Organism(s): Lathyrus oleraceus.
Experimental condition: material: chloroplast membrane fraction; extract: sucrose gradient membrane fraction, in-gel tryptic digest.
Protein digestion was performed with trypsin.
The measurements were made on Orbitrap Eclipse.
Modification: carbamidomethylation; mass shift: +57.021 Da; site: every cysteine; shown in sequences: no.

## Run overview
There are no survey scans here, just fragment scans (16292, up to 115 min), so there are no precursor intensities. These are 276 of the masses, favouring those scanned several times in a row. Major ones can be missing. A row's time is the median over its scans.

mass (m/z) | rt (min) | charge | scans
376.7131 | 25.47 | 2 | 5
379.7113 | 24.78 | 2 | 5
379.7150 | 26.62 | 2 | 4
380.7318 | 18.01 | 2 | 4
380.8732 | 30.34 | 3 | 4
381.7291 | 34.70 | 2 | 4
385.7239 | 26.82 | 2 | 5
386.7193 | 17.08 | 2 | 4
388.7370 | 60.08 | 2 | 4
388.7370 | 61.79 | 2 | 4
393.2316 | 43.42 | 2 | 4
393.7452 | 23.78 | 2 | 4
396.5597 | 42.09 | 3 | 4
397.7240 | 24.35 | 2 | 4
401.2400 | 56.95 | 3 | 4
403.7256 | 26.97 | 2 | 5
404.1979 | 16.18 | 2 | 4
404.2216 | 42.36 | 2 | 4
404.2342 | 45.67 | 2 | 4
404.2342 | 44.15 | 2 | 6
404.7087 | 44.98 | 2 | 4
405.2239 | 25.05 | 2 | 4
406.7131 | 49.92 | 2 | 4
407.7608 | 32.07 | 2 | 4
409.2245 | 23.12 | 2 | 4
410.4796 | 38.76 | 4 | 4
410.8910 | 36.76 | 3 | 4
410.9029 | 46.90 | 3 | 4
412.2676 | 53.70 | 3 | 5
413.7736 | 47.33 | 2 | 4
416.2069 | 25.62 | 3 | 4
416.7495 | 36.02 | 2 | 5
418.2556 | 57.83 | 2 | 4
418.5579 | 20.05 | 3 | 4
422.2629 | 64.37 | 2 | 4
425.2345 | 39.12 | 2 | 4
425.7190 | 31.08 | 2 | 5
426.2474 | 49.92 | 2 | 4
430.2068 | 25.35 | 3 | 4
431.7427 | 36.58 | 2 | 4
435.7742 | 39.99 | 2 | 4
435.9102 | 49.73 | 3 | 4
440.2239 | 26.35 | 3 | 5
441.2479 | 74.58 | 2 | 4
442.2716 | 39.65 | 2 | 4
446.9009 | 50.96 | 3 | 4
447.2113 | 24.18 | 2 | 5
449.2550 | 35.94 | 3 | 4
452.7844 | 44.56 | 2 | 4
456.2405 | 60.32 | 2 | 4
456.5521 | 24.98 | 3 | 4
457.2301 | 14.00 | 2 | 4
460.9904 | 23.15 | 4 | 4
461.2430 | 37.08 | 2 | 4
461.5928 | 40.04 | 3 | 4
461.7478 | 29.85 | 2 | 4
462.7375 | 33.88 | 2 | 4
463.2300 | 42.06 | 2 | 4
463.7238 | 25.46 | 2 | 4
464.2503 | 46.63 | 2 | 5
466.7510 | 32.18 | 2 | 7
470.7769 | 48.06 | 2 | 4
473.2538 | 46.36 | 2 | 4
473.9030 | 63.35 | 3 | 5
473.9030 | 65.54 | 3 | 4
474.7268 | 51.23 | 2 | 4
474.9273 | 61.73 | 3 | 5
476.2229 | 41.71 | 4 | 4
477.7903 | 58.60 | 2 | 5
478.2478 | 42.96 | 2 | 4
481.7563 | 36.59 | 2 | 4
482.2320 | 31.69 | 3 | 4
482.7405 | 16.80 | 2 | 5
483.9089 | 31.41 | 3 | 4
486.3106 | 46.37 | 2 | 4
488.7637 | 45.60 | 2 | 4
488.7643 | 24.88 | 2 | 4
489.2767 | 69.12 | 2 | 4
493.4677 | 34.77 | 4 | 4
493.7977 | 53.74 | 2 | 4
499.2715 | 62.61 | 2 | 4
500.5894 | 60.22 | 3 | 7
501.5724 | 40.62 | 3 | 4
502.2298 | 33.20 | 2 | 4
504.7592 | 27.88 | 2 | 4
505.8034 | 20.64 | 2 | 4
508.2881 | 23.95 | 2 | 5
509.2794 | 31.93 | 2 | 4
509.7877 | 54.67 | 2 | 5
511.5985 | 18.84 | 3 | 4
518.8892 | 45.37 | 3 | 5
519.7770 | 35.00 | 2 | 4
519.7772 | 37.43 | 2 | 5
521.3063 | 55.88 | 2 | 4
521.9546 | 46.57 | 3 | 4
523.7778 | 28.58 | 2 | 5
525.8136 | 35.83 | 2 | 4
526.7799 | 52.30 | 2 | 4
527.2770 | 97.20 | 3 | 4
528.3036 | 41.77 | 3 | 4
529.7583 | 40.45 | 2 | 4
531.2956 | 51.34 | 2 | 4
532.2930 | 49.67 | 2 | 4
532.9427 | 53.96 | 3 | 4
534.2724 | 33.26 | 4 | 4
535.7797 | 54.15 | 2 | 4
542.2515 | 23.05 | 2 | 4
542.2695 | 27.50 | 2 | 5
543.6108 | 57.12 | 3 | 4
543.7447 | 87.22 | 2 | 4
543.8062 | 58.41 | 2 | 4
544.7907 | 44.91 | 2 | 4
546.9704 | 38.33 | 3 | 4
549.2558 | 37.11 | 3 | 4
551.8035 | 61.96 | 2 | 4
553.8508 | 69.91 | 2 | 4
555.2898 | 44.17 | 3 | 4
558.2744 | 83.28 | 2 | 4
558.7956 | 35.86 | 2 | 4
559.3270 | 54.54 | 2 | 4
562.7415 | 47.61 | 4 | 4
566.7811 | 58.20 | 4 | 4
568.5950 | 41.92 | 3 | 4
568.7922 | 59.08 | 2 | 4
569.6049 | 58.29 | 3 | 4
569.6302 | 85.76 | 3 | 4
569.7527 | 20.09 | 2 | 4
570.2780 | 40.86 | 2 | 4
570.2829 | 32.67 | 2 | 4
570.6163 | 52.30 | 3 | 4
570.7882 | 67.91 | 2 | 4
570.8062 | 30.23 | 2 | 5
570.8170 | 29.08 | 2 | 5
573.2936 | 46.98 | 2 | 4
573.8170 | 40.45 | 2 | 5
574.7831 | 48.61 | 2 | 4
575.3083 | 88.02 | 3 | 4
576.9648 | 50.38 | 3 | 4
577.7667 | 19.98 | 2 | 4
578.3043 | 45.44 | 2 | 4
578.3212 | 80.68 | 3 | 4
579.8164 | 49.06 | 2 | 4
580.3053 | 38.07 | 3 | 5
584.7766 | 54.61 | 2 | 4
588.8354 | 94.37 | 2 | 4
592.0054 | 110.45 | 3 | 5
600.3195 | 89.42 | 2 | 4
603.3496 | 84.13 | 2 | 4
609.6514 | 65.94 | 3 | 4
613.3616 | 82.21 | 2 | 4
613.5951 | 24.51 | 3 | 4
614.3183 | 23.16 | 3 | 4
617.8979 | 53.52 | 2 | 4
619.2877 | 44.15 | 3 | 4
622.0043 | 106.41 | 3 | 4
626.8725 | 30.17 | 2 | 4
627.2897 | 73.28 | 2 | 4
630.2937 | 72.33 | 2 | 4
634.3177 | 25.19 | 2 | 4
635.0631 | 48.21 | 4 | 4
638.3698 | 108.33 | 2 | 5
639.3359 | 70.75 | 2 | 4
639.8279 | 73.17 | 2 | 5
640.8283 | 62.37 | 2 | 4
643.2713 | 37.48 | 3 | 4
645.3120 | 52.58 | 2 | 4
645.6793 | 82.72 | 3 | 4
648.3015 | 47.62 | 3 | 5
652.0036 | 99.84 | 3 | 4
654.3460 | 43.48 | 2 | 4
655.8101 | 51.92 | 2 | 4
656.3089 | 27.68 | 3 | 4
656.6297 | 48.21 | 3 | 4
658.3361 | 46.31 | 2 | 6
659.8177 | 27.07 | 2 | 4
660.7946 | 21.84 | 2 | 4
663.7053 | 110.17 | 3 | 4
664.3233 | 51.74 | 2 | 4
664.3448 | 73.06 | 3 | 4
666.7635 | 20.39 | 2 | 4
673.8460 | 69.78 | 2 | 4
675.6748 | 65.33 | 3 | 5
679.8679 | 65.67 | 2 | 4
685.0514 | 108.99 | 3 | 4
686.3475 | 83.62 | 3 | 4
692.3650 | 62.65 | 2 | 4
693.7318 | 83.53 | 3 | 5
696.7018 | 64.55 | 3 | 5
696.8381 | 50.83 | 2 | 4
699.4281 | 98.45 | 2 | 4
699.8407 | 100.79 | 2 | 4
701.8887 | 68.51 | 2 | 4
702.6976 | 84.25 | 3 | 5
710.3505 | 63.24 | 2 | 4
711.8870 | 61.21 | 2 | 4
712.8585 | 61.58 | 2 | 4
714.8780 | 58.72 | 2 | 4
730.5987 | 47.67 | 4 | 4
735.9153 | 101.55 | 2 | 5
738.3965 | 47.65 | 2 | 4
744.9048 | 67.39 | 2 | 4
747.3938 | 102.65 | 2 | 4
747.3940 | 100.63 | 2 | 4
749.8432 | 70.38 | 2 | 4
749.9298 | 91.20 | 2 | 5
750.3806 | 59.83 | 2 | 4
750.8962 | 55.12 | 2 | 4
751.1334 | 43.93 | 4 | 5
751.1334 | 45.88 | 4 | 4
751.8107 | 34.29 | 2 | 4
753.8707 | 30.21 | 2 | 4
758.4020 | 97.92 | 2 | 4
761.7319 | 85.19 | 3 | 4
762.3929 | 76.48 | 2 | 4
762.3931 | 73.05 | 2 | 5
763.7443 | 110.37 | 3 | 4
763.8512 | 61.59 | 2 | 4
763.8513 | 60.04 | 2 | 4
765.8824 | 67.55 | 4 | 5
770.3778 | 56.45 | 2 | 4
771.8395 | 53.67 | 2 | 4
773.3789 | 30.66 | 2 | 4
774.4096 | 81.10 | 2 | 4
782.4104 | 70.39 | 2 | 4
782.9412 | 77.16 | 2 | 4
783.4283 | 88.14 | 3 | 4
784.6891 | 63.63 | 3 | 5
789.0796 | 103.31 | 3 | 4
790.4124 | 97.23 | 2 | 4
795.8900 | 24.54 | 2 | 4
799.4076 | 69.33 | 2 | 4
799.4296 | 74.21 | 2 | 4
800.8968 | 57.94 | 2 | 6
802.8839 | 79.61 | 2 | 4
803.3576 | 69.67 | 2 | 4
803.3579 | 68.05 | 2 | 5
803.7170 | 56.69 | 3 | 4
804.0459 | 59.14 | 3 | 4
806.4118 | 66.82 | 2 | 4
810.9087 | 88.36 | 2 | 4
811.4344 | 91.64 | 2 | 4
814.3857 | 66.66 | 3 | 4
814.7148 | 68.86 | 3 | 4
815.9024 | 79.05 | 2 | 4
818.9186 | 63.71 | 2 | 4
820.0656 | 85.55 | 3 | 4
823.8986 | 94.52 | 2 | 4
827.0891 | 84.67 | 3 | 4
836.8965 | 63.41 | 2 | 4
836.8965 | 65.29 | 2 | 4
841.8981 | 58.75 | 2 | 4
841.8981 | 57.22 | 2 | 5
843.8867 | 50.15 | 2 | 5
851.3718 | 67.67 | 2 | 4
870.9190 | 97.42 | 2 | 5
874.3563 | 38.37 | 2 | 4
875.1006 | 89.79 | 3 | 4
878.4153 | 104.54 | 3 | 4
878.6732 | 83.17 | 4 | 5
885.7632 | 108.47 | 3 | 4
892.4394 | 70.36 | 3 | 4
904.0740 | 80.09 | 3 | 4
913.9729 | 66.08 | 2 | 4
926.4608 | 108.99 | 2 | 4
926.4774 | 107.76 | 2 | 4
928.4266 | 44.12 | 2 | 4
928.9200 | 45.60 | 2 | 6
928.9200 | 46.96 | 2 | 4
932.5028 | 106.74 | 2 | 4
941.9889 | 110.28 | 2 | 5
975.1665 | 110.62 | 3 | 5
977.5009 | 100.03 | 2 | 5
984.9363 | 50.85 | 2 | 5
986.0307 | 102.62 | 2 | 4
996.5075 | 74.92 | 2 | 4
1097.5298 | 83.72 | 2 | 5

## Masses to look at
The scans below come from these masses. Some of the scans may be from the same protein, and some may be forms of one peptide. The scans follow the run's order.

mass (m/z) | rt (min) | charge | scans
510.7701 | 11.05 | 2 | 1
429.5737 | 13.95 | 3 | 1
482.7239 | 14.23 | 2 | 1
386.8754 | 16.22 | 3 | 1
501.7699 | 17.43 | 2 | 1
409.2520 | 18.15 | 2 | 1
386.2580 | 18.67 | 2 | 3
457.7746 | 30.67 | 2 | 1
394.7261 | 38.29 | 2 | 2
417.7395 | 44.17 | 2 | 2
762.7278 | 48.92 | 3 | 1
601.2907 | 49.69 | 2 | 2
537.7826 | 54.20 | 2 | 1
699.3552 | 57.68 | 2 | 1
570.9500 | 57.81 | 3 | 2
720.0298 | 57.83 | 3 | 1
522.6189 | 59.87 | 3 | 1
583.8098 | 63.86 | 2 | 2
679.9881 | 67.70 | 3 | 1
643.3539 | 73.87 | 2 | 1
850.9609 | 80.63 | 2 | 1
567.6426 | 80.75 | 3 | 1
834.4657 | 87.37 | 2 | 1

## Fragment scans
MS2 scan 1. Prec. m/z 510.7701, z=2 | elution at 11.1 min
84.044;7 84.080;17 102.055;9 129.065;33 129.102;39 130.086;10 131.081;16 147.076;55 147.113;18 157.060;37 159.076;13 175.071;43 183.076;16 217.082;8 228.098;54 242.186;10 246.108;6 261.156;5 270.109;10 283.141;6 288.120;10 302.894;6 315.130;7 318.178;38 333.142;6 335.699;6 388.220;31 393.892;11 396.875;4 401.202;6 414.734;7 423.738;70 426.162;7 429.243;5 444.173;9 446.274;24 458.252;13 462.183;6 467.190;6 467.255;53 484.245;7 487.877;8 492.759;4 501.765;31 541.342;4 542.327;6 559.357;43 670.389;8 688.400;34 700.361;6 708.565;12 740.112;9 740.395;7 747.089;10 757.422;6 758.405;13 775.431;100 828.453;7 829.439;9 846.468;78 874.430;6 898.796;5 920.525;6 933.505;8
Possible peptides:
- SSASELKGNK: 99%
Matched peaks: 147.113: y1 | 261.156: y2 | 318.178: y3 | 446.274: y4 | 559.357: y5 | 688.400: y6 | 775.431: y7 | 388.220: y7^2+ | 846.468: y8 | 423.738: y8^2+ | 933.505: y9 | 467.255: y9^2+ | 175.071: b2 | 246.108: b3 | 333.142: b4 | 462.183: b5 | 874.430: b9 | 129.102: y1-H2O | 130.086: y1-NH3 | 429.243: y4-NH3 | 542.327: y5-NH3 | 670.389: y6-H2O | 335.699: y6-H2O^2+ | 757.422: y7-H2O | 758.405: y7-NH3 | 828.453: y8-H2O | 829.439: y8-NH3 | 414.734: y8-H2O^2+ | 458.252: y9-H2O^2+ | 157.060: b2-H2O | 228.098: b3-H2O | 315.130: b4-H2O | 444.173: b5-H2O | 147.076: a2 | 501.765: p-H2O^2+ | 131.081: internal SA-CO | 159.076: internal SA | 217.082: internal SE | 242.186: internal LK | 270.109: internal ASE-H2O | 288.120: internal ASE | 401.202: internal ASEL | 84.044: immonium E-H2O | 84.080: immonium K-NH3 | 102.055: immonium E

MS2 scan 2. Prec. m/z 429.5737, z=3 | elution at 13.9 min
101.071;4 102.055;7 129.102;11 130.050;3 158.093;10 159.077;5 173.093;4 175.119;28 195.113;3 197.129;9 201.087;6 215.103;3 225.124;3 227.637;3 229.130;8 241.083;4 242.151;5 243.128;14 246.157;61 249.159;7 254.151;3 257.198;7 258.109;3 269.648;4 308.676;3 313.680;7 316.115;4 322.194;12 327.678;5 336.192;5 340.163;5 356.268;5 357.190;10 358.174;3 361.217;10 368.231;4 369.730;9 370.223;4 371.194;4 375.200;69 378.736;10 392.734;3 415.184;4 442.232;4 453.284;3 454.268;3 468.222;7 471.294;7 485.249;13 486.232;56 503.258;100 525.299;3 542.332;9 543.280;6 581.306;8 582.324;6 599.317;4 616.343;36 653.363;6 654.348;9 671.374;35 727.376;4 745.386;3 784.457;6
Possible peptides:
- KKVDAELQEAR: 99%
Matched peaks: 175.119: y1 | 246.157: y2 | 375.200: y3 | 503.258: y4 | 616.343: y5 | 308.676: y5^2+ | 745.386: y6 | 257.198: b2 | 129.102: b2^2+ | 356.268: b3 | 471.294: b4 | 542.332: b5 | 671.374: b6 | 336.192: b6^2+ | 784.457: b7 | 392.734: b7^2+ | 158.093: y1-NH3 | 229.130: y2-NH3 | 357.190: y3-H2O | 358.174: y3-NH3 | 485.249: y4-H2O | 486.232: y4-NH3 | 243.128: y4-H2O^2+ | 599.317: y5-NH3 | 727.376: y6-H2O | 453.284: b4-H2O | 454.268: b4-NH3 | 227.637: b4-NH3^2+ | 653.363: b6-H2O | 654.348: b6-NH3 | 327.678: b6-NH3^2+ | 173.093: internal AE-CO | 201.087: internal AE | 215.103: internal VD | 242.151: internal LQ | 258.109: internal QE | 316.115: internal DAE | 371.194: internal ELQ | 415.184: internal VDAE | 442.232: internal AELQ | 101.071: immonium Q | 102.055: immonium E

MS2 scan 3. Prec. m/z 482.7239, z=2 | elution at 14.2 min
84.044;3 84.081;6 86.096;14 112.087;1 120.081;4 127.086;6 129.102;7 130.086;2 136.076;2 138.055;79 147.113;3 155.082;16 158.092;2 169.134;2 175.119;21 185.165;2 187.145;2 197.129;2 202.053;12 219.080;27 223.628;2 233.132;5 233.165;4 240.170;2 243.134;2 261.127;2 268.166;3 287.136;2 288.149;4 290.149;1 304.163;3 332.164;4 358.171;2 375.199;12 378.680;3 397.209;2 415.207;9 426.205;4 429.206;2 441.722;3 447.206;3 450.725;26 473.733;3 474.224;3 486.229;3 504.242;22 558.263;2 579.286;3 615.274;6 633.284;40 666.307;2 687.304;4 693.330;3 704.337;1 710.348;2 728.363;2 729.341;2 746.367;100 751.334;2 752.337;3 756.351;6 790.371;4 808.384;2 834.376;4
Possible peptides:
- AM[Oxidation]LEEAER: 99%
Matched peaks: 175.119: y1 | 304.163: y2 | 375.199: y3 | 504.242: y4 | 633.284: y5 | 746.367: y6 | 447.206: y7^2+ | 219.080: b2 | 332.164: b3 | 158.092: y1-NH3 | 287.136: y2-NH3 | 358.171: y3-NH3 | 486.229: y4-H2O | 615.274: y5-H2O | 728.363: y6-H2O | 729.341: y6-NH3 | 415.207: y7-CH4SO^2+ | 155.082: b2-CH4SO | 268.166: b3-CH4SO | 397.209: b4-CH4SO | 450.725: p-CH4SO^2+ | 233.132: internal M[Oxidation]L-CO | 243.134: internal LE | 261.127: internal M[Oxidation]L | 84.044: immonium E-H2O | 86.096: immonium L/I | 112.087: immonium R-NH3

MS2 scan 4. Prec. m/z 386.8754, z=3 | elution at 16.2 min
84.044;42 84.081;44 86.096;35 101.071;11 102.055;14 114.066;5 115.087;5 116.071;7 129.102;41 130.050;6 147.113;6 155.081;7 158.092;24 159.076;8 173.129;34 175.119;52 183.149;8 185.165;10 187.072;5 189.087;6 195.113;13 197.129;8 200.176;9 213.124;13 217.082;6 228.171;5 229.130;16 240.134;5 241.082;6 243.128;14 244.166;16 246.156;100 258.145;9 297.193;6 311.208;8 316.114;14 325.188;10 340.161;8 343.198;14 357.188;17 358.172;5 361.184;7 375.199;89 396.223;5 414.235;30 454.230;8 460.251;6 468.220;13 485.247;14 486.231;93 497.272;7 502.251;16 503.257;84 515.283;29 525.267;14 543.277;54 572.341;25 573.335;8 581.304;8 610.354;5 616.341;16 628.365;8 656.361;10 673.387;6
Against scan 2, this peptide measures about 128.09 Da lighter. The peaks in common include that scan's y1, y2, y3, y4 and y5. Moved by the same mass: scan 2's b3 to 228.171 (b2 here), b4 to 343.198 (b3 here), b5 to 414.235 (b4 here), b6 to 543.277 (b5 here), b7 to 656.361 (b6 here).
Possible peptides:
- KVDAELQEAR: 99%
Matched peaks: 175.119: y1 | 246.156: y2 | 375.199: y3 | 503.257: y4 | 616.341: y5 | 228.171: b2 | 343.198: b3 | 414.235: b4 | 543.277: b5 | 656.361: b6 | 158.092: y1-NH3 | 229.130: y2-NH3 | 357.188: y3-H2O | 358.172: y3-NH3 | 485.247: y4-H2O | 486.231: y4-NH3 | 243.128: y4-H2O^2+ | 325.188: b3-H2O | 396.223: b4-H2O | 525.267: b5-H2O | 200.176: a2 | 515.283: a5 | 628.365: a6 | 159.076: internal DA-CO | 187.072: internal DA | 316.114: internal DAE | 84.044: immonium E-H2O | 84.081: immonium K-NH3 | 86.096: immonium L/I | 101.071: immonium Q | 102.055: immonium E

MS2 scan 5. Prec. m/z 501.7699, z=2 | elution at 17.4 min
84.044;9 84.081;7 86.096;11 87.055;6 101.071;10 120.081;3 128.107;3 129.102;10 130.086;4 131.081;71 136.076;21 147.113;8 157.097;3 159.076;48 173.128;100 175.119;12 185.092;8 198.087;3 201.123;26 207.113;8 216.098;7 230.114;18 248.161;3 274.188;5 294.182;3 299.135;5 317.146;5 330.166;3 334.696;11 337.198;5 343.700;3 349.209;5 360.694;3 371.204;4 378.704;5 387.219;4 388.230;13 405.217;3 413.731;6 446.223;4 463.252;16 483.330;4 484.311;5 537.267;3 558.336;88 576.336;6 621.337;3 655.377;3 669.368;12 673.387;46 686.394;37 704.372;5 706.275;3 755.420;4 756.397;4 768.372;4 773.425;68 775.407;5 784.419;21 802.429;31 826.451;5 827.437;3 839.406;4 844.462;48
Possible peptides:
- SAASQGLNVR: 99%
Matched peaks: 175.119: y1 | 274.188: y2 | 388.230: y3 | 558.336: y5 | 686.394: y6 | 343.700: y6^2+ | 773.425: y7 | 387.219: y7^2+ | 844.462: y8 | 159.076: b2 | 230.114: b3 | 317.146: b4 | 371.204: y3-NH3 | 669.368: y6-NH3 | 755.420: y7-H2O | 756.397: y7-NH3 | 378.704: y7-NH3^2+ | 826.451: y8-H2O | 827.437: y8-NH3 | 413.731: y8-H2O^2+ | 299.135: b4-H2O | 131.081: a2 | 198.087: internal SQ-H2O | 216.098: internal SQ | 84.044: immonium Q-NH3 | 86.096: immonium L/I | 87.055: immonium N | 101.071: immonium Q
Probably co-isolated: TVEPINTTK [z=2] - 147.113: y1 | 201.123: b2 | 248.161: y2 | 330.166: b3 | 349.209: y3 | 463.252: y4 | 576.336: y5 | 673.387: y6 | 802.429: y7

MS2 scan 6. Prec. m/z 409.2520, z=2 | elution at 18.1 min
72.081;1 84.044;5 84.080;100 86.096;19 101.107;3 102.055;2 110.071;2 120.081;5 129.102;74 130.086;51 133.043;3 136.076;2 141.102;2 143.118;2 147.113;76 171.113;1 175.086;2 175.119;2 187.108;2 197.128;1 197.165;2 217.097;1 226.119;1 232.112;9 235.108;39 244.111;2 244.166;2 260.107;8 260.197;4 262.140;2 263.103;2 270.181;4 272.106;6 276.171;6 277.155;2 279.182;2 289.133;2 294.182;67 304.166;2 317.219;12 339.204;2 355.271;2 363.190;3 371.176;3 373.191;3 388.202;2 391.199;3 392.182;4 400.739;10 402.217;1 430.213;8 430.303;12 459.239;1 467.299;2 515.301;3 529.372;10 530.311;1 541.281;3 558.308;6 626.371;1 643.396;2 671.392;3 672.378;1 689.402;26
Possible peptides:
- KCVLGLK: 99%
Matched peaks: 147.113: y1 | 260.197: y2 | 317.219: y3 | 430.303: y4 | 529.372: y5 | 689.402: y6 | 289.133: b2 | 388.202: b3 | 558.308: b5 | 671.392: b6 | 129.102: y1-H2O | 130.086: y1-NH3 | 672.378: y6-NH3 | 272.106: b2-NH3 | 371.176: b3-NH3 | 541.281: b5-NH3 | 101.107: a1 | 530.311: a5 | 643.396: a6 | 400.739: p-NH3^2+ | 270.181: internal VLG | 373.191: internal CVL | 430.213: internal CVLG | 72.081: immonium V | 84.080: immonium K-NH3 | 86.096: immonium L/I | 133.043: immonium C(cam)

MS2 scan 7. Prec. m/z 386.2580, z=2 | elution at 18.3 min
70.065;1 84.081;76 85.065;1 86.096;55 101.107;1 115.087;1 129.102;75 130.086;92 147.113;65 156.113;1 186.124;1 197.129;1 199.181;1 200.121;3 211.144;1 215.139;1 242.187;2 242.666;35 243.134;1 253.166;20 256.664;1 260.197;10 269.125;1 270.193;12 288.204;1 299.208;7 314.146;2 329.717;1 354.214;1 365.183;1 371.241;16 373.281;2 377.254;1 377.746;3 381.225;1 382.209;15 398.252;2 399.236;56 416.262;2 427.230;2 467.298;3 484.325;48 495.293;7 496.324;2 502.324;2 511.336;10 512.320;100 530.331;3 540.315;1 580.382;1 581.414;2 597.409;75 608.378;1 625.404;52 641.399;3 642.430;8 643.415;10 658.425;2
Possible peptides: no peptide assigned

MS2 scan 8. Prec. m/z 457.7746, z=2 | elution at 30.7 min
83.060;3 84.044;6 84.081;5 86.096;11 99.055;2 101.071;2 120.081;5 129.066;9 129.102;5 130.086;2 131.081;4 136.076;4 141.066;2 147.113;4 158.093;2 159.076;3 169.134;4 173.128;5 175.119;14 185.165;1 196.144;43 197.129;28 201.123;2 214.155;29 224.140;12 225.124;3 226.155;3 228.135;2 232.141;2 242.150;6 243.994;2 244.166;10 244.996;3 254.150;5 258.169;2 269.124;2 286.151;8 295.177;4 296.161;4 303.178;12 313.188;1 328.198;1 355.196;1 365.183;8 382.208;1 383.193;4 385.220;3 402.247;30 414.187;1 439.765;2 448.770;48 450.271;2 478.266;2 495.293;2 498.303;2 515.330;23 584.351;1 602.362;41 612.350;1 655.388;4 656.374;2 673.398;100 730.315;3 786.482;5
Possible peptides:
- QIASLVQR: 99%
Matched peaks: 175.119: y1 | 303.178: y2 | 402.247: y3 | 515.330: y4 | 258.169: y4^2+ | 602.362: y5 | 673.398: y6 | 786.482: y7 | 242.150: b2 | 313.188: b3 | 158.093: y1-NH3 | 286.151: y2-NH3 | 385.220: y3-NH3 | 498.303: y4-NH3 | 584.351: y5-H2O | 655.388: y6-H2O | 656.374: y6-NH3 | 328.198: y6-H2O^2+ | 224.140: b2-H2O | 225.124: b2-NH3 | 295.177: b3-H2O | 296.161: b3-NH3 | 382.208: b4-H2O | 383.193: b4-NH3 | 495.293: b5-H2O | 101.071: a1 | 214.155: a2 | 448.770: p-H2O^2+ | 131.081: internal AS-CO | 141.066: internal AS-H2O | 159.076: internal AS | 173.128: internal SL-CO | 201.123: internal SL | 228.135: internal VQ | 84.044: immonium Q-NH3 | 86.096: immonium L/I

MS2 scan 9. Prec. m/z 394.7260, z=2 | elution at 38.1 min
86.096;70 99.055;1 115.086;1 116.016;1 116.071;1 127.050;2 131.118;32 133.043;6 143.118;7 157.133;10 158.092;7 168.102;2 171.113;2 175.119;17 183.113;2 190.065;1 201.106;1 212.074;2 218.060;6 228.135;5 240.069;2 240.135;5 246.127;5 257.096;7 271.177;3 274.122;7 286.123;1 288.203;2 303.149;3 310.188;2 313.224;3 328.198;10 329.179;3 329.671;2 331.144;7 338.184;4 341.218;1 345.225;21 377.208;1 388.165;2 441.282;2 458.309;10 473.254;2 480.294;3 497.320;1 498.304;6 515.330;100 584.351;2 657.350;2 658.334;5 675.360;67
Possible peptides:
- LCGIGLR: 99%
Matched peaks: 175.119: y1 | 288.203: y2 | 345.225: y3 | 458.309: y4 | 515.330: y5 | 675.360: y6 | 338.184: y6^2+ | 274.122: b2 | 331.144: b3 | 158.092: y1-NH3 | 271.177: y2-NH3 | 328.198: y3-NH3 | 441.282: y4-NH3 | 498.304: y5-NH3 | 658.334: y6-NH3 | 329.671: y6-NH3^2+ | 246.127: a2 | 303.149: a3 | 143.118: internal GI-CO | 171.113: internal GI | 190.065: internal CG-CO | 218.060: internal CG | 228.135: internal GIG | 341.218: internal GIGL | 388.165: internal CGIG | 86.096: immonium L/I | 133.043: immonium C(cam)

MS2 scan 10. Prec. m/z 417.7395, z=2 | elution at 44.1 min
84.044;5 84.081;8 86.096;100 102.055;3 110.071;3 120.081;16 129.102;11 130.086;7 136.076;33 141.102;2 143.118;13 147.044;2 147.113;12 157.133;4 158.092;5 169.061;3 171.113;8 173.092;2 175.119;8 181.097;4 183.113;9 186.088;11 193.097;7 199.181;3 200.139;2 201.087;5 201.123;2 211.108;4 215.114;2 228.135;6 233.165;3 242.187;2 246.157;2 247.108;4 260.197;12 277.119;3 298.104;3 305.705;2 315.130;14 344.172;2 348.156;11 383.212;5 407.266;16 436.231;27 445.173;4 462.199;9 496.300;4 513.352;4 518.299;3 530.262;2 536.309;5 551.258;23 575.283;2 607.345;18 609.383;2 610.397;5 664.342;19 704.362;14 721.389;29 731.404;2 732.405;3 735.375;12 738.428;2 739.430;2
Possible peptides:
- INAEFLK: 99%
Matched peaks: 147.113: y1 | 260.197: y2 | 407.266: y3 | 536.309: y4 | 607.345: y5 | 721.389: y6 | 228.135: b2 | 575.283: b5 | 129.102: y1-H2O | 130.086: y1-NH3 | 242.187: y2-H2O | 518.299: y4-H2O | 704.362: y6-NH3 | 211.108: b2-NH3 | 200.139: a2 | 158.092: internal NA-CO | 173.092: internal AE-CO | 186.088: internal NA | 201.087: internal AE | 277.119: internal EF | 315.130: internal NAE | 348.156: internal AEF | 462.199: internal NAEF | 84.044: immonium E-H2O | 84.081: immonium K-NH3 | 86.096: immonium L/I | 102.055: immonium E | 120.081: immonium F

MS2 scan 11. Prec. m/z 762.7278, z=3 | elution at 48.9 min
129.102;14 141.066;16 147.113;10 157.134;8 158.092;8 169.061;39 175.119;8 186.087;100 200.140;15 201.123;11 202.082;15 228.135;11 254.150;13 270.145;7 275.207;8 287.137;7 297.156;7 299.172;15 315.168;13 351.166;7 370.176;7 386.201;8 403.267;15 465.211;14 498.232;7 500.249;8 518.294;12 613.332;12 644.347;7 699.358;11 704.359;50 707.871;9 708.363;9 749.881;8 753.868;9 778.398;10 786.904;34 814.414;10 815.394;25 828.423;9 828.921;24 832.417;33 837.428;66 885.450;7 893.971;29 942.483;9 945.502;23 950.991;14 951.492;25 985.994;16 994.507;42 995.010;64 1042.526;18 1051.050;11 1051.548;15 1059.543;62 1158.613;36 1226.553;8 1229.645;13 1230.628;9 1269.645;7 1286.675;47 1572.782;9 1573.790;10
Possible peptides:
- ANISNLTGTQGAVNIQGEDQKK: 99%
Matched peaks: 147.113: y1 | 275.207: y2 | 403.267: y3 | 518.294: y4 | 704.359: y6 | 832.417: y7 | 945.502: y8 | 1059.543: y9 | 1158.613: y10 | 1229.645: y11 | 1286.675: y12 | 707.871: y13^2+ | 786.904: y15^2+ | 837.428: y16^2+ | 893.971: y17^2+ | 950.991: y18^2+ | 994.507: y19^2+ | 1051.050: y20^2+ | 186.087: b2 | 299.172: b3 | 386.201: b4 | 500.249: b5 | 613.332: b6 | 129.102: y1-H2O | 315.168: y5-H2O^2+ | 814.414: y7-H2O | 815.394: y7-NH3 | 1042.526: y9-NH3 | 1269.645: y12-NH3 | 699.358: y13-NH3^2+ | 749.881: y14-NH3^2+ | 778.398: y15-NH3^2+ | 828.423: y16-H2O^2+ | 828.921: y16-NH3^2+ | 885.450: y17-NH3^2+ | 942.483: y18-NH3^2+ | 985.994: y19-NH3^2+ | 169.061: b2-NH3 | 158.092: a2 | 200.140: internal NI-CO | 201.123: internal IS | 202.082: internal SN | 228.135: internal NI | 287.137: internal GTQ | 951.492: y18^2+ isotope | 995.010: y19^2+ isotope | 1051.548: y20^2+ isotope

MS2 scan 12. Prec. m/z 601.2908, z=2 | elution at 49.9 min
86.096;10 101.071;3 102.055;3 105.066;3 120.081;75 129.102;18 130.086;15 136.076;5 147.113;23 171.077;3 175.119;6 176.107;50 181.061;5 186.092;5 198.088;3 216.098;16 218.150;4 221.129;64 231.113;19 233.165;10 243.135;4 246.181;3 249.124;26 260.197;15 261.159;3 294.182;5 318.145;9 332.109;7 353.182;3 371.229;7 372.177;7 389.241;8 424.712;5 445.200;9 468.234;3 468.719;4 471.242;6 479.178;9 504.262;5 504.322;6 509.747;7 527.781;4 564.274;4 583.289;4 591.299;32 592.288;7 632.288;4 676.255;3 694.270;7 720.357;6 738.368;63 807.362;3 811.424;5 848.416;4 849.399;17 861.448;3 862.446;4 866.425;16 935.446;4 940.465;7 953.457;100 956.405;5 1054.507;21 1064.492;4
Possible peptides:
- FTSQFSDEIK: 99%
Matched peaks: 147.113: y1 | 260.197: y2 | 389.241: y3 | 504.262: y4 | 591.299: y5 | 738.368: y6 | 866.425: y7 | 953.457: y8 | 1054.507: y9 | 249.124: b2 | 129.102: y1-H2O | 130.086: y1-NH3 | 371.229: y3-H2O | 720.357: y6-H2O | 848.416: y7-H2O | 849.399: y7-NH3 | 424.712: y7-H2O^2+ | 935.446: y8-H2O | 468.719: y8-NH3^2+ | 231.113: b2-H2O | 318.145: b3-H2O | 221.129: a2 | 592.288: p-H2O^2+ | 198.088: internal SQ-H2O | 216.098: internal SQ | 243.135: internal EI | 332.109: internal SDE | 479.178: internal FSDE | 86.096: immonium L/I | 101.071: immonium Q | 102.055: immonium E | 120.081: immonium F

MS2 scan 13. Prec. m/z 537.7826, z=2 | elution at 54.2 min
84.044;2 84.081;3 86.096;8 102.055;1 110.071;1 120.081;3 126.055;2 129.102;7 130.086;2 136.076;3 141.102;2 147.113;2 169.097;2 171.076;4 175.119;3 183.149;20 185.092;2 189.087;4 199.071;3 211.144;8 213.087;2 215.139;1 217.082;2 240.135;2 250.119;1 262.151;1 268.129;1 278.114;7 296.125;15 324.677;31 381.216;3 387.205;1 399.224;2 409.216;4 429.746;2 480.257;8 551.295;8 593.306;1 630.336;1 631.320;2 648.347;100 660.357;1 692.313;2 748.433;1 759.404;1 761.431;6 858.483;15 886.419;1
Possible peptides:
- ESPLPAAFSR: 99%
Matched peaks: 175.119: y1 | 262.151: y2 | 409.216: y3 | 480.257: y4 | 551.295: y5 | 648.347: y6 | 324.677: y6^2+ | 761.431: y7 | 381.216: y7^2+ | 858.483: y8 | 429.746: y8^2+ | 217.082: b2 | 630.336: y6-H2O | 631.320: y6-NH3 | 199.071: b2-H2O | 296.125: b3-H2O | 102.055: a1 | 189.087: a2 | 141.102: internal PA-CO | 169.097: internal PA | 183.149: internal PL-CO | 185.092: internal SP | 211.144: internal PL | 240.135: internal PAA | 387.205: internal PAAF | 84.044: immonium E-H2O | 86.096: immonium L/I | 120.081: immonium F

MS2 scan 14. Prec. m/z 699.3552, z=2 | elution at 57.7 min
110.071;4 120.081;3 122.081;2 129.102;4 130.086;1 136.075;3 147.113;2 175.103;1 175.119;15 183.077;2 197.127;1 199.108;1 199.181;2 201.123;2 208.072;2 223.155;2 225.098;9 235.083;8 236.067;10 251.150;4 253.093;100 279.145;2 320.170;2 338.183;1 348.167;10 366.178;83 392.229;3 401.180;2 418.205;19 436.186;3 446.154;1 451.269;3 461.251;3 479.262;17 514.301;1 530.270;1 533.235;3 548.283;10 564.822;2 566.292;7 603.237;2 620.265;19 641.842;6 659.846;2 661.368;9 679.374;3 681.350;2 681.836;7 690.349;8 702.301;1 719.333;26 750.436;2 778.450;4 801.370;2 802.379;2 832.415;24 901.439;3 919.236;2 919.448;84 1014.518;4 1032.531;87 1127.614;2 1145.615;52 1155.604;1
Possible peptides:
- DHLLSLVSDQDR: 99%
Matched peaks: 175.119: y1 | 418.205: y3 | 533.235: y4 | 620.265: y5 | 719.333: y6 | 832.415: y7 | 919.448: y8 | 1032.531: y9 | 1145.615: y10 | 641.842: y11^2+ | 253.093: b2 | 366.178: b3 | 479.262: b4 | 566.292: b5 | 679.374: b6 | 778.450: b7 | 401.180: y3-NH3 | 603.237: y5-NH3 | 702.301: y6-NH3 | 901.439: y8-H2O | 1014.518: y9-H2O | 1127.614: y10-H2O | 235.083: b2-H2O | 348.167: b3-H2O | 461.251: b4-H2O | 548.283: b5-H2O | 661.368: b6-H2O | 225.098: a2 | 338.183: a3 | 451.269: a4 | 690.349: p-H2O^2+ | 201.123: internal LS | 223.155: internal HL-CO | 251.150: internal HL | 446.154: internal SDQD | 110.071: immonium H

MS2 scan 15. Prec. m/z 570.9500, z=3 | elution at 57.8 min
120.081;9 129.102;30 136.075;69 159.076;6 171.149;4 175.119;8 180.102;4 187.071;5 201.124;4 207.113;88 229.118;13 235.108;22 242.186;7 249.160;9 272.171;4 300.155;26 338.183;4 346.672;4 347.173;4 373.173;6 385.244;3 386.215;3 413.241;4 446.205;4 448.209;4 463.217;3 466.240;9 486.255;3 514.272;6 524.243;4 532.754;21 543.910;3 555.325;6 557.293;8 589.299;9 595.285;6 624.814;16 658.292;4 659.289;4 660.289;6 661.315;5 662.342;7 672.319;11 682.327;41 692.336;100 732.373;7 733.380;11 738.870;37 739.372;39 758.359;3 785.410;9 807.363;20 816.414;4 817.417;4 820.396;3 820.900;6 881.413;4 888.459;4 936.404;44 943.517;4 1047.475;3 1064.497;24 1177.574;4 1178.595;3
Possible peptides:
- AYIDALKEDPEQYR: 99%
Matched peaks: 175.119: y1 | 338.183: y2 | 466.240: y3 | 595.285: y4 | 692.336: y5 | 346.672: y5^2+ | 807.363: y6 | 936.404: y7 | 1064.497: y8 | 532.754: y8^2+ | 1177.574: y9 | 589.299: y9^2+ | 624.814: y10^2+ | 682.327: y11^2+ | 738.870: y12^2+ | 820.396: y13^2+ | 235.108: b2 | 463.217: b4 | 1047.475: y8-NH3 | 524.243: y8-NH3^2+ | 207.113: a2 | 159.076: internal DA-CO | 187.071: internal DA | 201.124: internal ID-CO | 229.118: internal ID | 242.186: internal LK | 300.155: internal IDA | 373.173: internal KED | 413.241: internal IDAL | 486.255: internal LKED | 136.075: immonium Y | 739.372: y12^2+ isotope | 820.900: y13^2+ isotope

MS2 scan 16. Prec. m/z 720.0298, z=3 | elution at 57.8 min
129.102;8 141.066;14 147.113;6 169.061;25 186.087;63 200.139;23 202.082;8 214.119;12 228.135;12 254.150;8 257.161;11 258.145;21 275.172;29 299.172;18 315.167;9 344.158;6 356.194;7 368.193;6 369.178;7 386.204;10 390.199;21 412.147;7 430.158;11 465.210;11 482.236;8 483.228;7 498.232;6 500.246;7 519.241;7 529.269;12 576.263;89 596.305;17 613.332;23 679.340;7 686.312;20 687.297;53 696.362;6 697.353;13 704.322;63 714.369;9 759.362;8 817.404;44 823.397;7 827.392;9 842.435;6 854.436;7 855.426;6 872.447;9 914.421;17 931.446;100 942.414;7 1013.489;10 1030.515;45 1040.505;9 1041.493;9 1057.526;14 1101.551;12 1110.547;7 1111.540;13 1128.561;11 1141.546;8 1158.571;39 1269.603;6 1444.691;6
Compared with scan 11, the neutral mass is about 128.09 Da lighter. Shared peaks include scan 11's b2, b3, b4, b5, b6 and y1. Shifted by that mass: scan 11's y3 to 275.172 (y2 here), y4 to 390.199 (y3 here), y6 to 576.263 (y5 here), y7 to 704.322 (y6 here), y8 to 817.404 (y7 here).
Possible peptides:
- ANISNLTGTQGAVNIQGEDQK: 99%
Matched peaks: 147.113: y1 | 275.172: y2 | 390.199: y3 | 519.241: y4 | 576.263: y5 | 704.322: y6 | 817.404: y7 | 931.446: y8 | 1030.515: y9 | 1101.551: y10 | 1158.571: y11 | 1444.691: y14 | 186.087: b2 | 299.172: b3 | 386.204: b4 | 500.246: b5 | 613.332: b6 | 872.447: b9 | 1057.526: b11 | 1128.561: b12 | 129.102: y1-H2O | 257.161: y2-H2O | 258.145: y2-NH3 | 686.312: y6-H2O | 687.297: y6-NH3 | 914.421: y8-NH3 | 1013.489: y9-NH3 | 1141.546: y11-NH3 | 1269.603: y12-NH3 | 169.061: b2-NH3 | 368.193: b4-H2O | 369.178: b4-NH3 | 482.236: b5-H2O | 596.305: b6-NH3 | 696.362: b7-H2O | 697.353: b7-NH3 | 854.436: b9-H2O | 855.426: b9-NH3 | 1040.505: b11-NH3 | 1110.547: b12-H2O | 1111.540: b12-NH3 | 200.139: internal NI-CO | 202.082: internal SN | 214.119: internal VN | 228.135: internal NI | 315.167: internal NIS | 344.158: internal GTQG | 356.194: internal NIQ | 430.158: internal QGED

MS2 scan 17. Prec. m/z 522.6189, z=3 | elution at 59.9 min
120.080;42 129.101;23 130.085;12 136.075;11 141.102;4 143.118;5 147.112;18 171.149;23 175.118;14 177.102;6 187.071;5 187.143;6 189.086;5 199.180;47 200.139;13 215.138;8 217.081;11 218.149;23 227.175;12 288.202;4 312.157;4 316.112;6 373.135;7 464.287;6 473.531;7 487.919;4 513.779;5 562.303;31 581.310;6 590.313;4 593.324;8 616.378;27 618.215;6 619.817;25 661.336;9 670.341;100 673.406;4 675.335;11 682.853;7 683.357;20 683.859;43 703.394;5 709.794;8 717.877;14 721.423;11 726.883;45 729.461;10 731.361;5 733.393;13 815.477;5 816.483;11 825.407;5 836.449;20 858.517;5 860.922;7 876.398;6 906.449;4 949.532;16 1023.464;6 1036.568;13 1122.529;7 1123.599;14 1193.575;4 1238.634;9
Possible peptides:
- ILTDSSLDKEFVAK: 99%
Matched peaks: 147.112: y1 | 218.149: y2 | 464.287: y4 | 593.324: y5 | 721.423: y6 | 836.449: y7 | 949.532: y8 | 1036.568: y9 | 1123.599: y10 | 562.303: y10^2+ | 1238.634: y11 | 619.817: y11^2+ | 670.341: y12^2+ | 726.883: y13^2+ | 227.175: b2 | 129.101: y1-H2O | 130.085: y1-NH3 | 200.139: y2-H2O | 661.336: y12-H2O^2+ | 717.877: y13-H2O^2+ | 199.180: a2 | 187.143: internal LT-CO | 189.086: internal TD-CO | 215.138: internal LT | 217.081: internal TD | 120.080: immonium F

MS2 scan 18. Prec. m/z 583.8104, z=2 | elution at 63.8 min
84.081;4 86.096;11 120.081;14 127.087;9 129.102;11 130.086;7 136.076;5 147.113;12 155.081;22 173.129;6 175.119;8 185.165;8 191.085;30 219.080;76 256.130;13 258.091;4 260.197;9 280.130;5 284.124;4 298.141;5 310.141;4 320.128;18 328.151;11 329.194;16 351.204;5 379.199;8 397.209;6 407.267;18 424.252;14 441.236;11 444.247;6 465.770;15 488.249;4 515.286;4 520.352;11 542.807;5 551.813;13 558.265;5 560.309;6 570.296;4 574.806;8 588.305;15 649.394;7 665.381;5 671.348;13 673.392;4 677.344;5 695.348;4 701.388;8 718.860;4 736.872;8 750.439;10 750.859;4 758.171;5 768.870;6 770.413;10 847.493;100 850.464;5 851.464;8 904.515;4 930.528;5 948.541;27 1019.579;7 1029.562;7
Possible peptides:
- M[Oxidation]ATPTEIFLK: 99%
Matched peaks: 147.113: y1 | 260.197: y2 | 407.267: y3 | 520.352: y4 | 649.394: y5 | 750.439: y6 | 847.493: y7 | 424.252: y7^2+ | 948.541: y8 | 1019.579: y9 | 219.080: b2 | 320.128: b3 | 129.102: y1-H2O | 130.086: y1-NH3 | 930.528: y8-H2O | 465.770: y8-H2O^2+ | 155.081: b2-CH4SO | 256.130: b3-CH4SO | 191.085: a2 | 551.813: p-CH4SO^2+ | 574.806: p-H2O^2+ | 310.141: internal PTE-H2O | 328.151: internal PTE | 441.236: internal PTEI | 588.305: internal PTEIF | 701.388: internal PTEIFL | 84.081: immonium K-NH3 | 86.096: immonium L/I | 120.081: immonium F

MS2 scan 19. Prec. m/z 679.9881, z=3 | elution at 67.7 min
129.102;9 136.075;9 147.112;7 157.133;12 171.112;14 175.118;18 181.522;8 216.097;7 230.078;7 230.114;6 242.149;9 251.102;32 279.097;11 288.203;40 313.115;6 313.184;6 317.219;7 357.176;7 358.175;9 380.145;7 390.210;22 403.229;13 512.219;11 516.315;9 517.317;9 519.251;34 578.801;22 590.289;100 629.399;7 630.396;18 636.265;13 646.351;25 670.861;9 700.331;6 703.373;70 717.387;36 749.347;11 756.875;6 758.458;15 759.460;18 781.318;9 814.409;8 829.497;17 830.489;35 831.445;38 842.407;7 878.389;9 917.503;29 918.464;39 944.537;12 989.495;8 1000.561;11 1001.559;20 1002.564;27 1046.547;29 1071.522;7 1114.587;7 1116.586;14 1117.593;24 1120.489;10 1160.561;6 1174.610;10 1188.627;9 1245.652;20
Possible peptides:
- DYTQQLEGNASQIAESQR: 99%
Matched peaks: 175.118: y1 | 390.210: y3 | 519.251: y4 | 590.289: y5 | 703.373: y6 | 918.464: y8 | 989.495: y9 | 1160.561: y11 | 279.097: b2 | 380.145: b3 | 636.265: b5 | 749.347: b6 | 878.389: b7 | 1120.489: b10 | 814.409: y7-NH3 | 756.875: y14-H2O^2+ | 251.102: a2 | 216.097: internal SQ | 230.114: internal TQ | 242.149: internal QL | 136.075: immonium Y

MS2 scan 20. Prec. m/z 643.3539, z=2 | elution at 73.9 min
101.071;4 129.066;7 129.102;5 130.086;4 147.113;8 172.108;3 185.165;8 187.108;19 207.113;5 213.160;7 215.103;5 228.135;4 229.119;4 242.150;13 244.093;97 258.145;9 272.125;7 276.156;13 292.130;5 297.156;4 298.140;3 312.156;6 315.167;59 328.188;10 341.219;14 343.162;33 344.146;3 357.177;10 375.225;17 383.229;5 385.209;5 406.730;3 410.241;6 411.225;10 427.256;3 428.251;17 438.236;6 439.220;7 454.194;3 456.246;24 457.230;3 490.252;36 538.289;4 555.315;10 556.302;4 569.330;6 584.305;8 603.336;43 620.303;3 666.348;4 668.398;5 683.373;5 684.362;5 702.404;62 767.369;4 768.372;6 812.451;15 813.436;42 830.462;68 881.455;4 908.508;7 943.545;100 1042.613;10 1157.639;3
Possible peptides:
- AGDVLQVIDVEK: 99%
Matched peaks: 147.113: y1 | 276.156: y2 | 375.225: y3 | 490.252: y4 | 603.336: y5 | 702.404: y6 | 830.462: y7 | 943.545: y8 | 1042.613: y9 | 1157.639: y10 | 129.066: b2 | 244.093: b3 | 343.162: b4 | 456.246: b5 | 584.305: b6 | 683.373: b7 | 129.102: y1-H2O | 130.086: y1-NH3 | 258.145: y2-H2O | 812.451: y7-H2O | 813.436: y7-NH3 | 406.730: y7-H2O^2+ | 438.236: b5-H2O | 666.348: b7-NH3 | 101.071: a2 | 315.167: a4 | 428.251: a5 | 185.165: internal VL-CO | 187.108: internal DV-CO | 213.160: internal VL | 215.103: internal DV | 228.135: internal QV | 229.119: internal ID | 242.150: internal LQ | 272.125: internal GDV | 328.188: internal DVL | 341.219: internal VLQ | 344.146: internal DVE | 385.209: internal GDVL | 427.256: internal VIDV | 457.230: internal IDVE

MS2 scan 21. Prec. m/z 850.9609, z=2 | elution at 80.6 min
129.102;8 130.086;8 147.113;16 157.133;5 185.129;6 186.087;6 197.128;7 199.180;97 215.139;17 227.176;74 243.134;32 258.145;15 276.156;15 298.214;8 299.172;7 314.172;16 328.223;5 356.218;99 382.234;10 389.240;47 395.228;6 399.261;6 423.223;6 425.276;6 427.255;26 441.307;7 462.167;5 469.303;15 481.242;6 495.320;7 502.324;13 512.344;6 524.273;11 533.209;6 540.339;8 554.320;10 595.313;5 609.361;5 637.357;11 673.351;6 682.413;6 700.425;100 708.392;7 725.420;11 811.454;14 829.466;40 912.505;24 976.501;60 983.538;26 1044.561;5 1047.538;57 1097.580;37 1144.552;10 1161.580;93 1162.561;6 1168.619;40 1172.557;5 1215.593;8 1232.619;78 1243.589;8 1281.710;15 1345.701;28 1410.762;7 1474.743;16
Possible peptides:
- LLELANAM[Oxidation]EPTILEK: 99%
Matched peaks: 147.113: y1 | 276.156: y2 | 389.240: y3 | 502.324: y4 | 700.425: y6 | 829.466: y7 | 976.501: y8 | 1047.538: y9 | 524.273: y9^2+ | 1161.580: y10 | 1232.619: y11 | 1345.701: y12 | 673.351: y12^2+ | 1474.743: y13 | 227.176: b2 | 356.218: b3 | 469.303: b4 | 540.339: b5 | 725.420: b7 | 129.102: y1-H2O | 130.086: y1-NH3 | 258.145: y2-H2O | 682.413: y6-H2O | 811.454: y7-H2O | 912.505: y8-CH4SO | 983.538: y9-CH4SO | 1097.580: y10-CH4SO | 1144.552: y10-NH3 | 1168.619: y11-CH4SO | 1215.593: y11-NH3 | 1281.710: y12-CH4SO | 637.357: b6-NH3 | 708.392: b7-NH3 | 199.180: a2 | 328.223: a3 | 441.307: a4 | 512.344: a5 | 157.133: internal LA-CO | 185.129: internal LA | 186.087: internal AN | 197.128: internal TI-H2O | 215.139: internal TI | 243.134: internal LE | 299.172: internal LAN | 314.172: internal ELA | 425.276: internal PTIL | 427.255: internal LELA | 462.167: internal NAM[Oxidation]E | 554.320: internal PTILE

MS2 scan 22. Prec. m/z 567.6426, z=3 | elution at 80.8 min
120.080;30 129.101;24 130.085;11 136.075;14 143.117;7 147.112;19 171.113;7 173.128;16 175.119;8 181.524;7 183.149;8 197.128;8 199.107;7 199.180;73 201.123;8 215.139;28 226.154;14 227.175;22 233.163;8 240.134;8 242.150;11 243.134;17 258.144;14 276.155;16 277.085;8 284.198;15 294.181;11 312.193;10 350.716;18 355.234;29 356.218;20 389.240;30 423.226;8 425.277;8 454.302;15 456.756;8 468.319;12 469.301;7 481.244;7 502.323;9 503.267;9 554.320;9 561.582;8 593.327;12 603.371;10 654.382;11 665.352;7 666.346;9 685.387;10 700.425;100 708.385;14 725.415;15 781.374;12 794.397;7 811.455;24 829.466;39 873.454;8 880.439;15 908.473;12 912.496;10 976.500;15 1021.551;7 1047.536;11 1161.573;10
The same neutral mass as scan 21, in a different charge state and at about the same time. Shared peaks include that scan's y2, y3, y4, y6, y7, y8, y9 and y10.
Possible peptides:
- LLELANAM[Oxidation]EPTILEK: 99%
Matched peaks: 147.112: y1 | 276.155: y2 | 389.240: y3 | 502.323: y4 | 603.371: y5 | 700.425: y6 | 350.716: y6^2+ | 829.466: y7 | 976.500: y8 | 1047.536: y9 | 1161.573: y10 | 227.175: b2 | 356.218: b3 | 469.301: b4 | 654.382: b6 | 725.415: b7 | 129.101: y1-H2O | 130.085: y1-NH3 | 258.144: y2-H2O | 811.455: y7-H2O | 708.385: b7-NH3 | 199.180: a2 | 171.113: internal PT-CO | 197.128: internal TI-H2O | 199.107: internal PT | 215.139: internal TI | 243.134: internal LE | 277.085: internal M[Oxidation]E | 294.181: internal PTI-H2O | 312.193: internal PTI | 425.277: internal PTIL | 554.320: internal PTILE

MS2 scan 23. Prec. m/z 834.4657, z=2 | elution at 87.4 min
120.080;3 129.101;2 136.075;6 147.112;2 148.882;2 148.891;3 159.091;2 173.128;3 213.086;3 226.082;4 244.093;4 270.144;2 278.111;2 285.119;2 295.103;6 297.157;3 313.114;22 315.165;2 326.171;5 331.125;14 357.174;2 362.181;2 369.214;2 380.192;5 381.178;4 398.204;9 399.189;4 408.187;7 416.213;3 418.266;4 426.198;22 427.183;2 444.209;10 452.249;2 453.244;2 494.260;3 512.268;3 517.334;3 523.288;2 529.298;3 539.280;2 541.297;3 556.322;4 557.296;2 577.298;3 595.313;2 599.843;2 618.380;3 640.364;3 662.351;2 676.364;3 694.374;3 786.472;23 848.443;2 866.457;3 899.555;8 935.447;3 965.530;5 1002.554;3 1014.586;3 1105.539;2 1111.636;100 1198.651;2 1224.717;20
Possible peptides:
- ENSILPDIPATVTAVK: 99%
Matched peaks: 147.112: y1 | 418.266: y4 | 517.334: y5 | 618.380: y6 | 786.472: y8 | 899.555: y9 | 1014.586: y10 | 1111.636: y11 | 556.322: y11^2+ | 1224.717: y12 | 244.093: b2 | 331.125: b3 | 444.209: b4 | 557.296: b5 | 129.101: y1-H2O | 226.082: b2-H2O | 313.114: b3-H2O | 426.198: b4-H2O | 427.183: b4-NH3 | 539.280: b5-H2O | 416.213: a4 | 529.298: a5 | 213.086: internal PD | 270.144: internal PAT | 297.157: internal NSI-H2O | 315.165: internal NSI | 326.171: internal LPD | 369.214: internal PATV | 494.260: internal PDIPA | 541.297: internal PATVTA

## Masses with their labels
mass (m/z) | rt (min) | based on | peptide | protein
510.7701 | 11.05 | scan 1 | SSASELKGNK | Chalcone isomerase domain-containing protein (A0A9D4XV48)
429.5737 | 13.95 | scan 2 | KKVDAELQEAR | ATP synthase subunit b', chloroplastic (A0A9D5B718)
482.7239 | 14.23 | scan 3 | AM[Oxidation]LEEAER | Uncharacterized protein (A0A9D4YK10)
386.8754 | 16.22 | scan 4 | KVDAELQEAR | ATP synthase subunit b', chloroplastic (A0A9D5B718)
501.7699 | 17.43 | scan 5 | SAASQGLNVR | a variant or close relative of Chloroplast phosphoenolpyruvate/phosphate translocator (A4UTS3)
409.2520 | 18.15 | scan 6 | KCVLGLK | Chalcone isomerase domain-containing protein (A0A9D4XV48)
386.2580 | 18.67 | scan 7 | no label | -
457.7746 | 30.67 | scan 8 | QIASLVQR | FBP
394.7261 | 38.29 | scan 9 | LCGIGLR | Chalcone isomerase domain-containing protein (A0A9D4XV48)
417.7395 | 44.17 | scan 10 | INAEFLK | SLH domain-containing protein (A0A9D4YFH8)
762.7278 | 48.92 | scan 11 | ANISNLTGTQGAVNIQGEDQKK | FBP
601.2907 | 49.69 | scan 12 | FTSQFSDEIK | Chalcone isomerase domain-containing protein (A0A9D4XV48)
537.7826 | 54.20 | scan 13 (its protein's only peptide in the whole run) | ESPLPAAFSR | Lycopene beta-cyclase (A0A9D4XF07) (rests on one peptide)
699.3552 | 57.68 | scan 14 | DHLLSLVSDQDR | Plastid-lipid-associated protein 11 (A0A9D4Y424)
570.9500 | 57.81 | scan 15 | AYIDALKEDPEQYR | Protein THYLAKOID FORMATION1 (A0A9D5A1L5) (or a close relative)
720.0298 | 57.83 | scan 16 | ANISNLTGTQGAVNIQGEDQK | FBP
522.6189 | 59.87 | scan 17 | ILTDSSLDKEFVAK | Puromycin-sensitive aminopeptidase (A0A9D4ZV57)
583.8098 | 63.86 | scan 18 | M[Oxidation]ATPTEIFLK | Puromycin-sensitive aminopeptidase (A0A9D4ZV57)
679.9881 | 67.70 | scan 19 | DYTQQLEGNASQIAESQR | Uncharacterized protein (A0A9D4YK10)
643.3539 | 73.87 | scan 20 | AGDVLQVIDVEK | Plastid-lipid-associated protein 11 (A0A9D4Y424)
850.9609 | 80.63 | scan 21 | LLELANAM[Oxidation]EPTILEK | Protein THYLAKOID FORMATION1 (A0A9D5A1L5)
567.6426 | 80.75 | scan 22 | LLELANAM[Oxidation]EPTILEK | Protein THYLAKOID FORMATION1 (A0A9D5A1L5)
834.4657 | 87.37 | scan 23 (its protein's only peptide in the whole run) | ENSILPDIPATVTAVK | quinol--cytochrome-c reductase (A0A9D4XW23) (rests on one peptide)

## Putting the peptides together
- Scans 1, 6, 9 and 12: 4 peptides of Chalcone isomerase domain-containing protein (KIW84_032202, A0A9D4XV48). These scans cover residues 100-106, 108-114, 141-150 and 206-215 of its 281 residues.
- Scans 2 and 4: 2 peptides of ATP synthase subunit b', chloroplastic (KIW84_020201, A0A9D5B718). These scans cover residues 225-235 of its 268 residues.
- Scans 3 and 19: 2 peptides of Uncharacterized protein (KIW84_010008, A0A9D4YK10). These scans cover residues 93-110 and 117-124 of its 301 residues.
- Scans 8, 11 and 16: 3 peptides of Fructose-1,6-bisphosphatase, chloroplastic (FBP, P46275). These scans cover residues 101-130 of its 407 residues.
- Scans 14 and 20: 2 peptides of Plastid-lipid-associated protein 11 (KIW84_034906, A0A9D4Y424). These scans cover residues 48-59 and 122-133 of its 219 residues.
- Scans 15, 21 and 22: 2 peptides of Protein THYLAKOID FORMATION1 (KIW84_075194, A0A9D5A1L5). These scans cover residues 144-157 and 215-229 of its 288 residues. 1 of the peptides could also come from a close relative.
- Scans 17 and 18: 2 peptides of Puromycin-sensitive aminopeptidase (KIW84_070865, A0A9D4ZV57). These scans cover residues 95-104 and 712-725 of its 981 residues.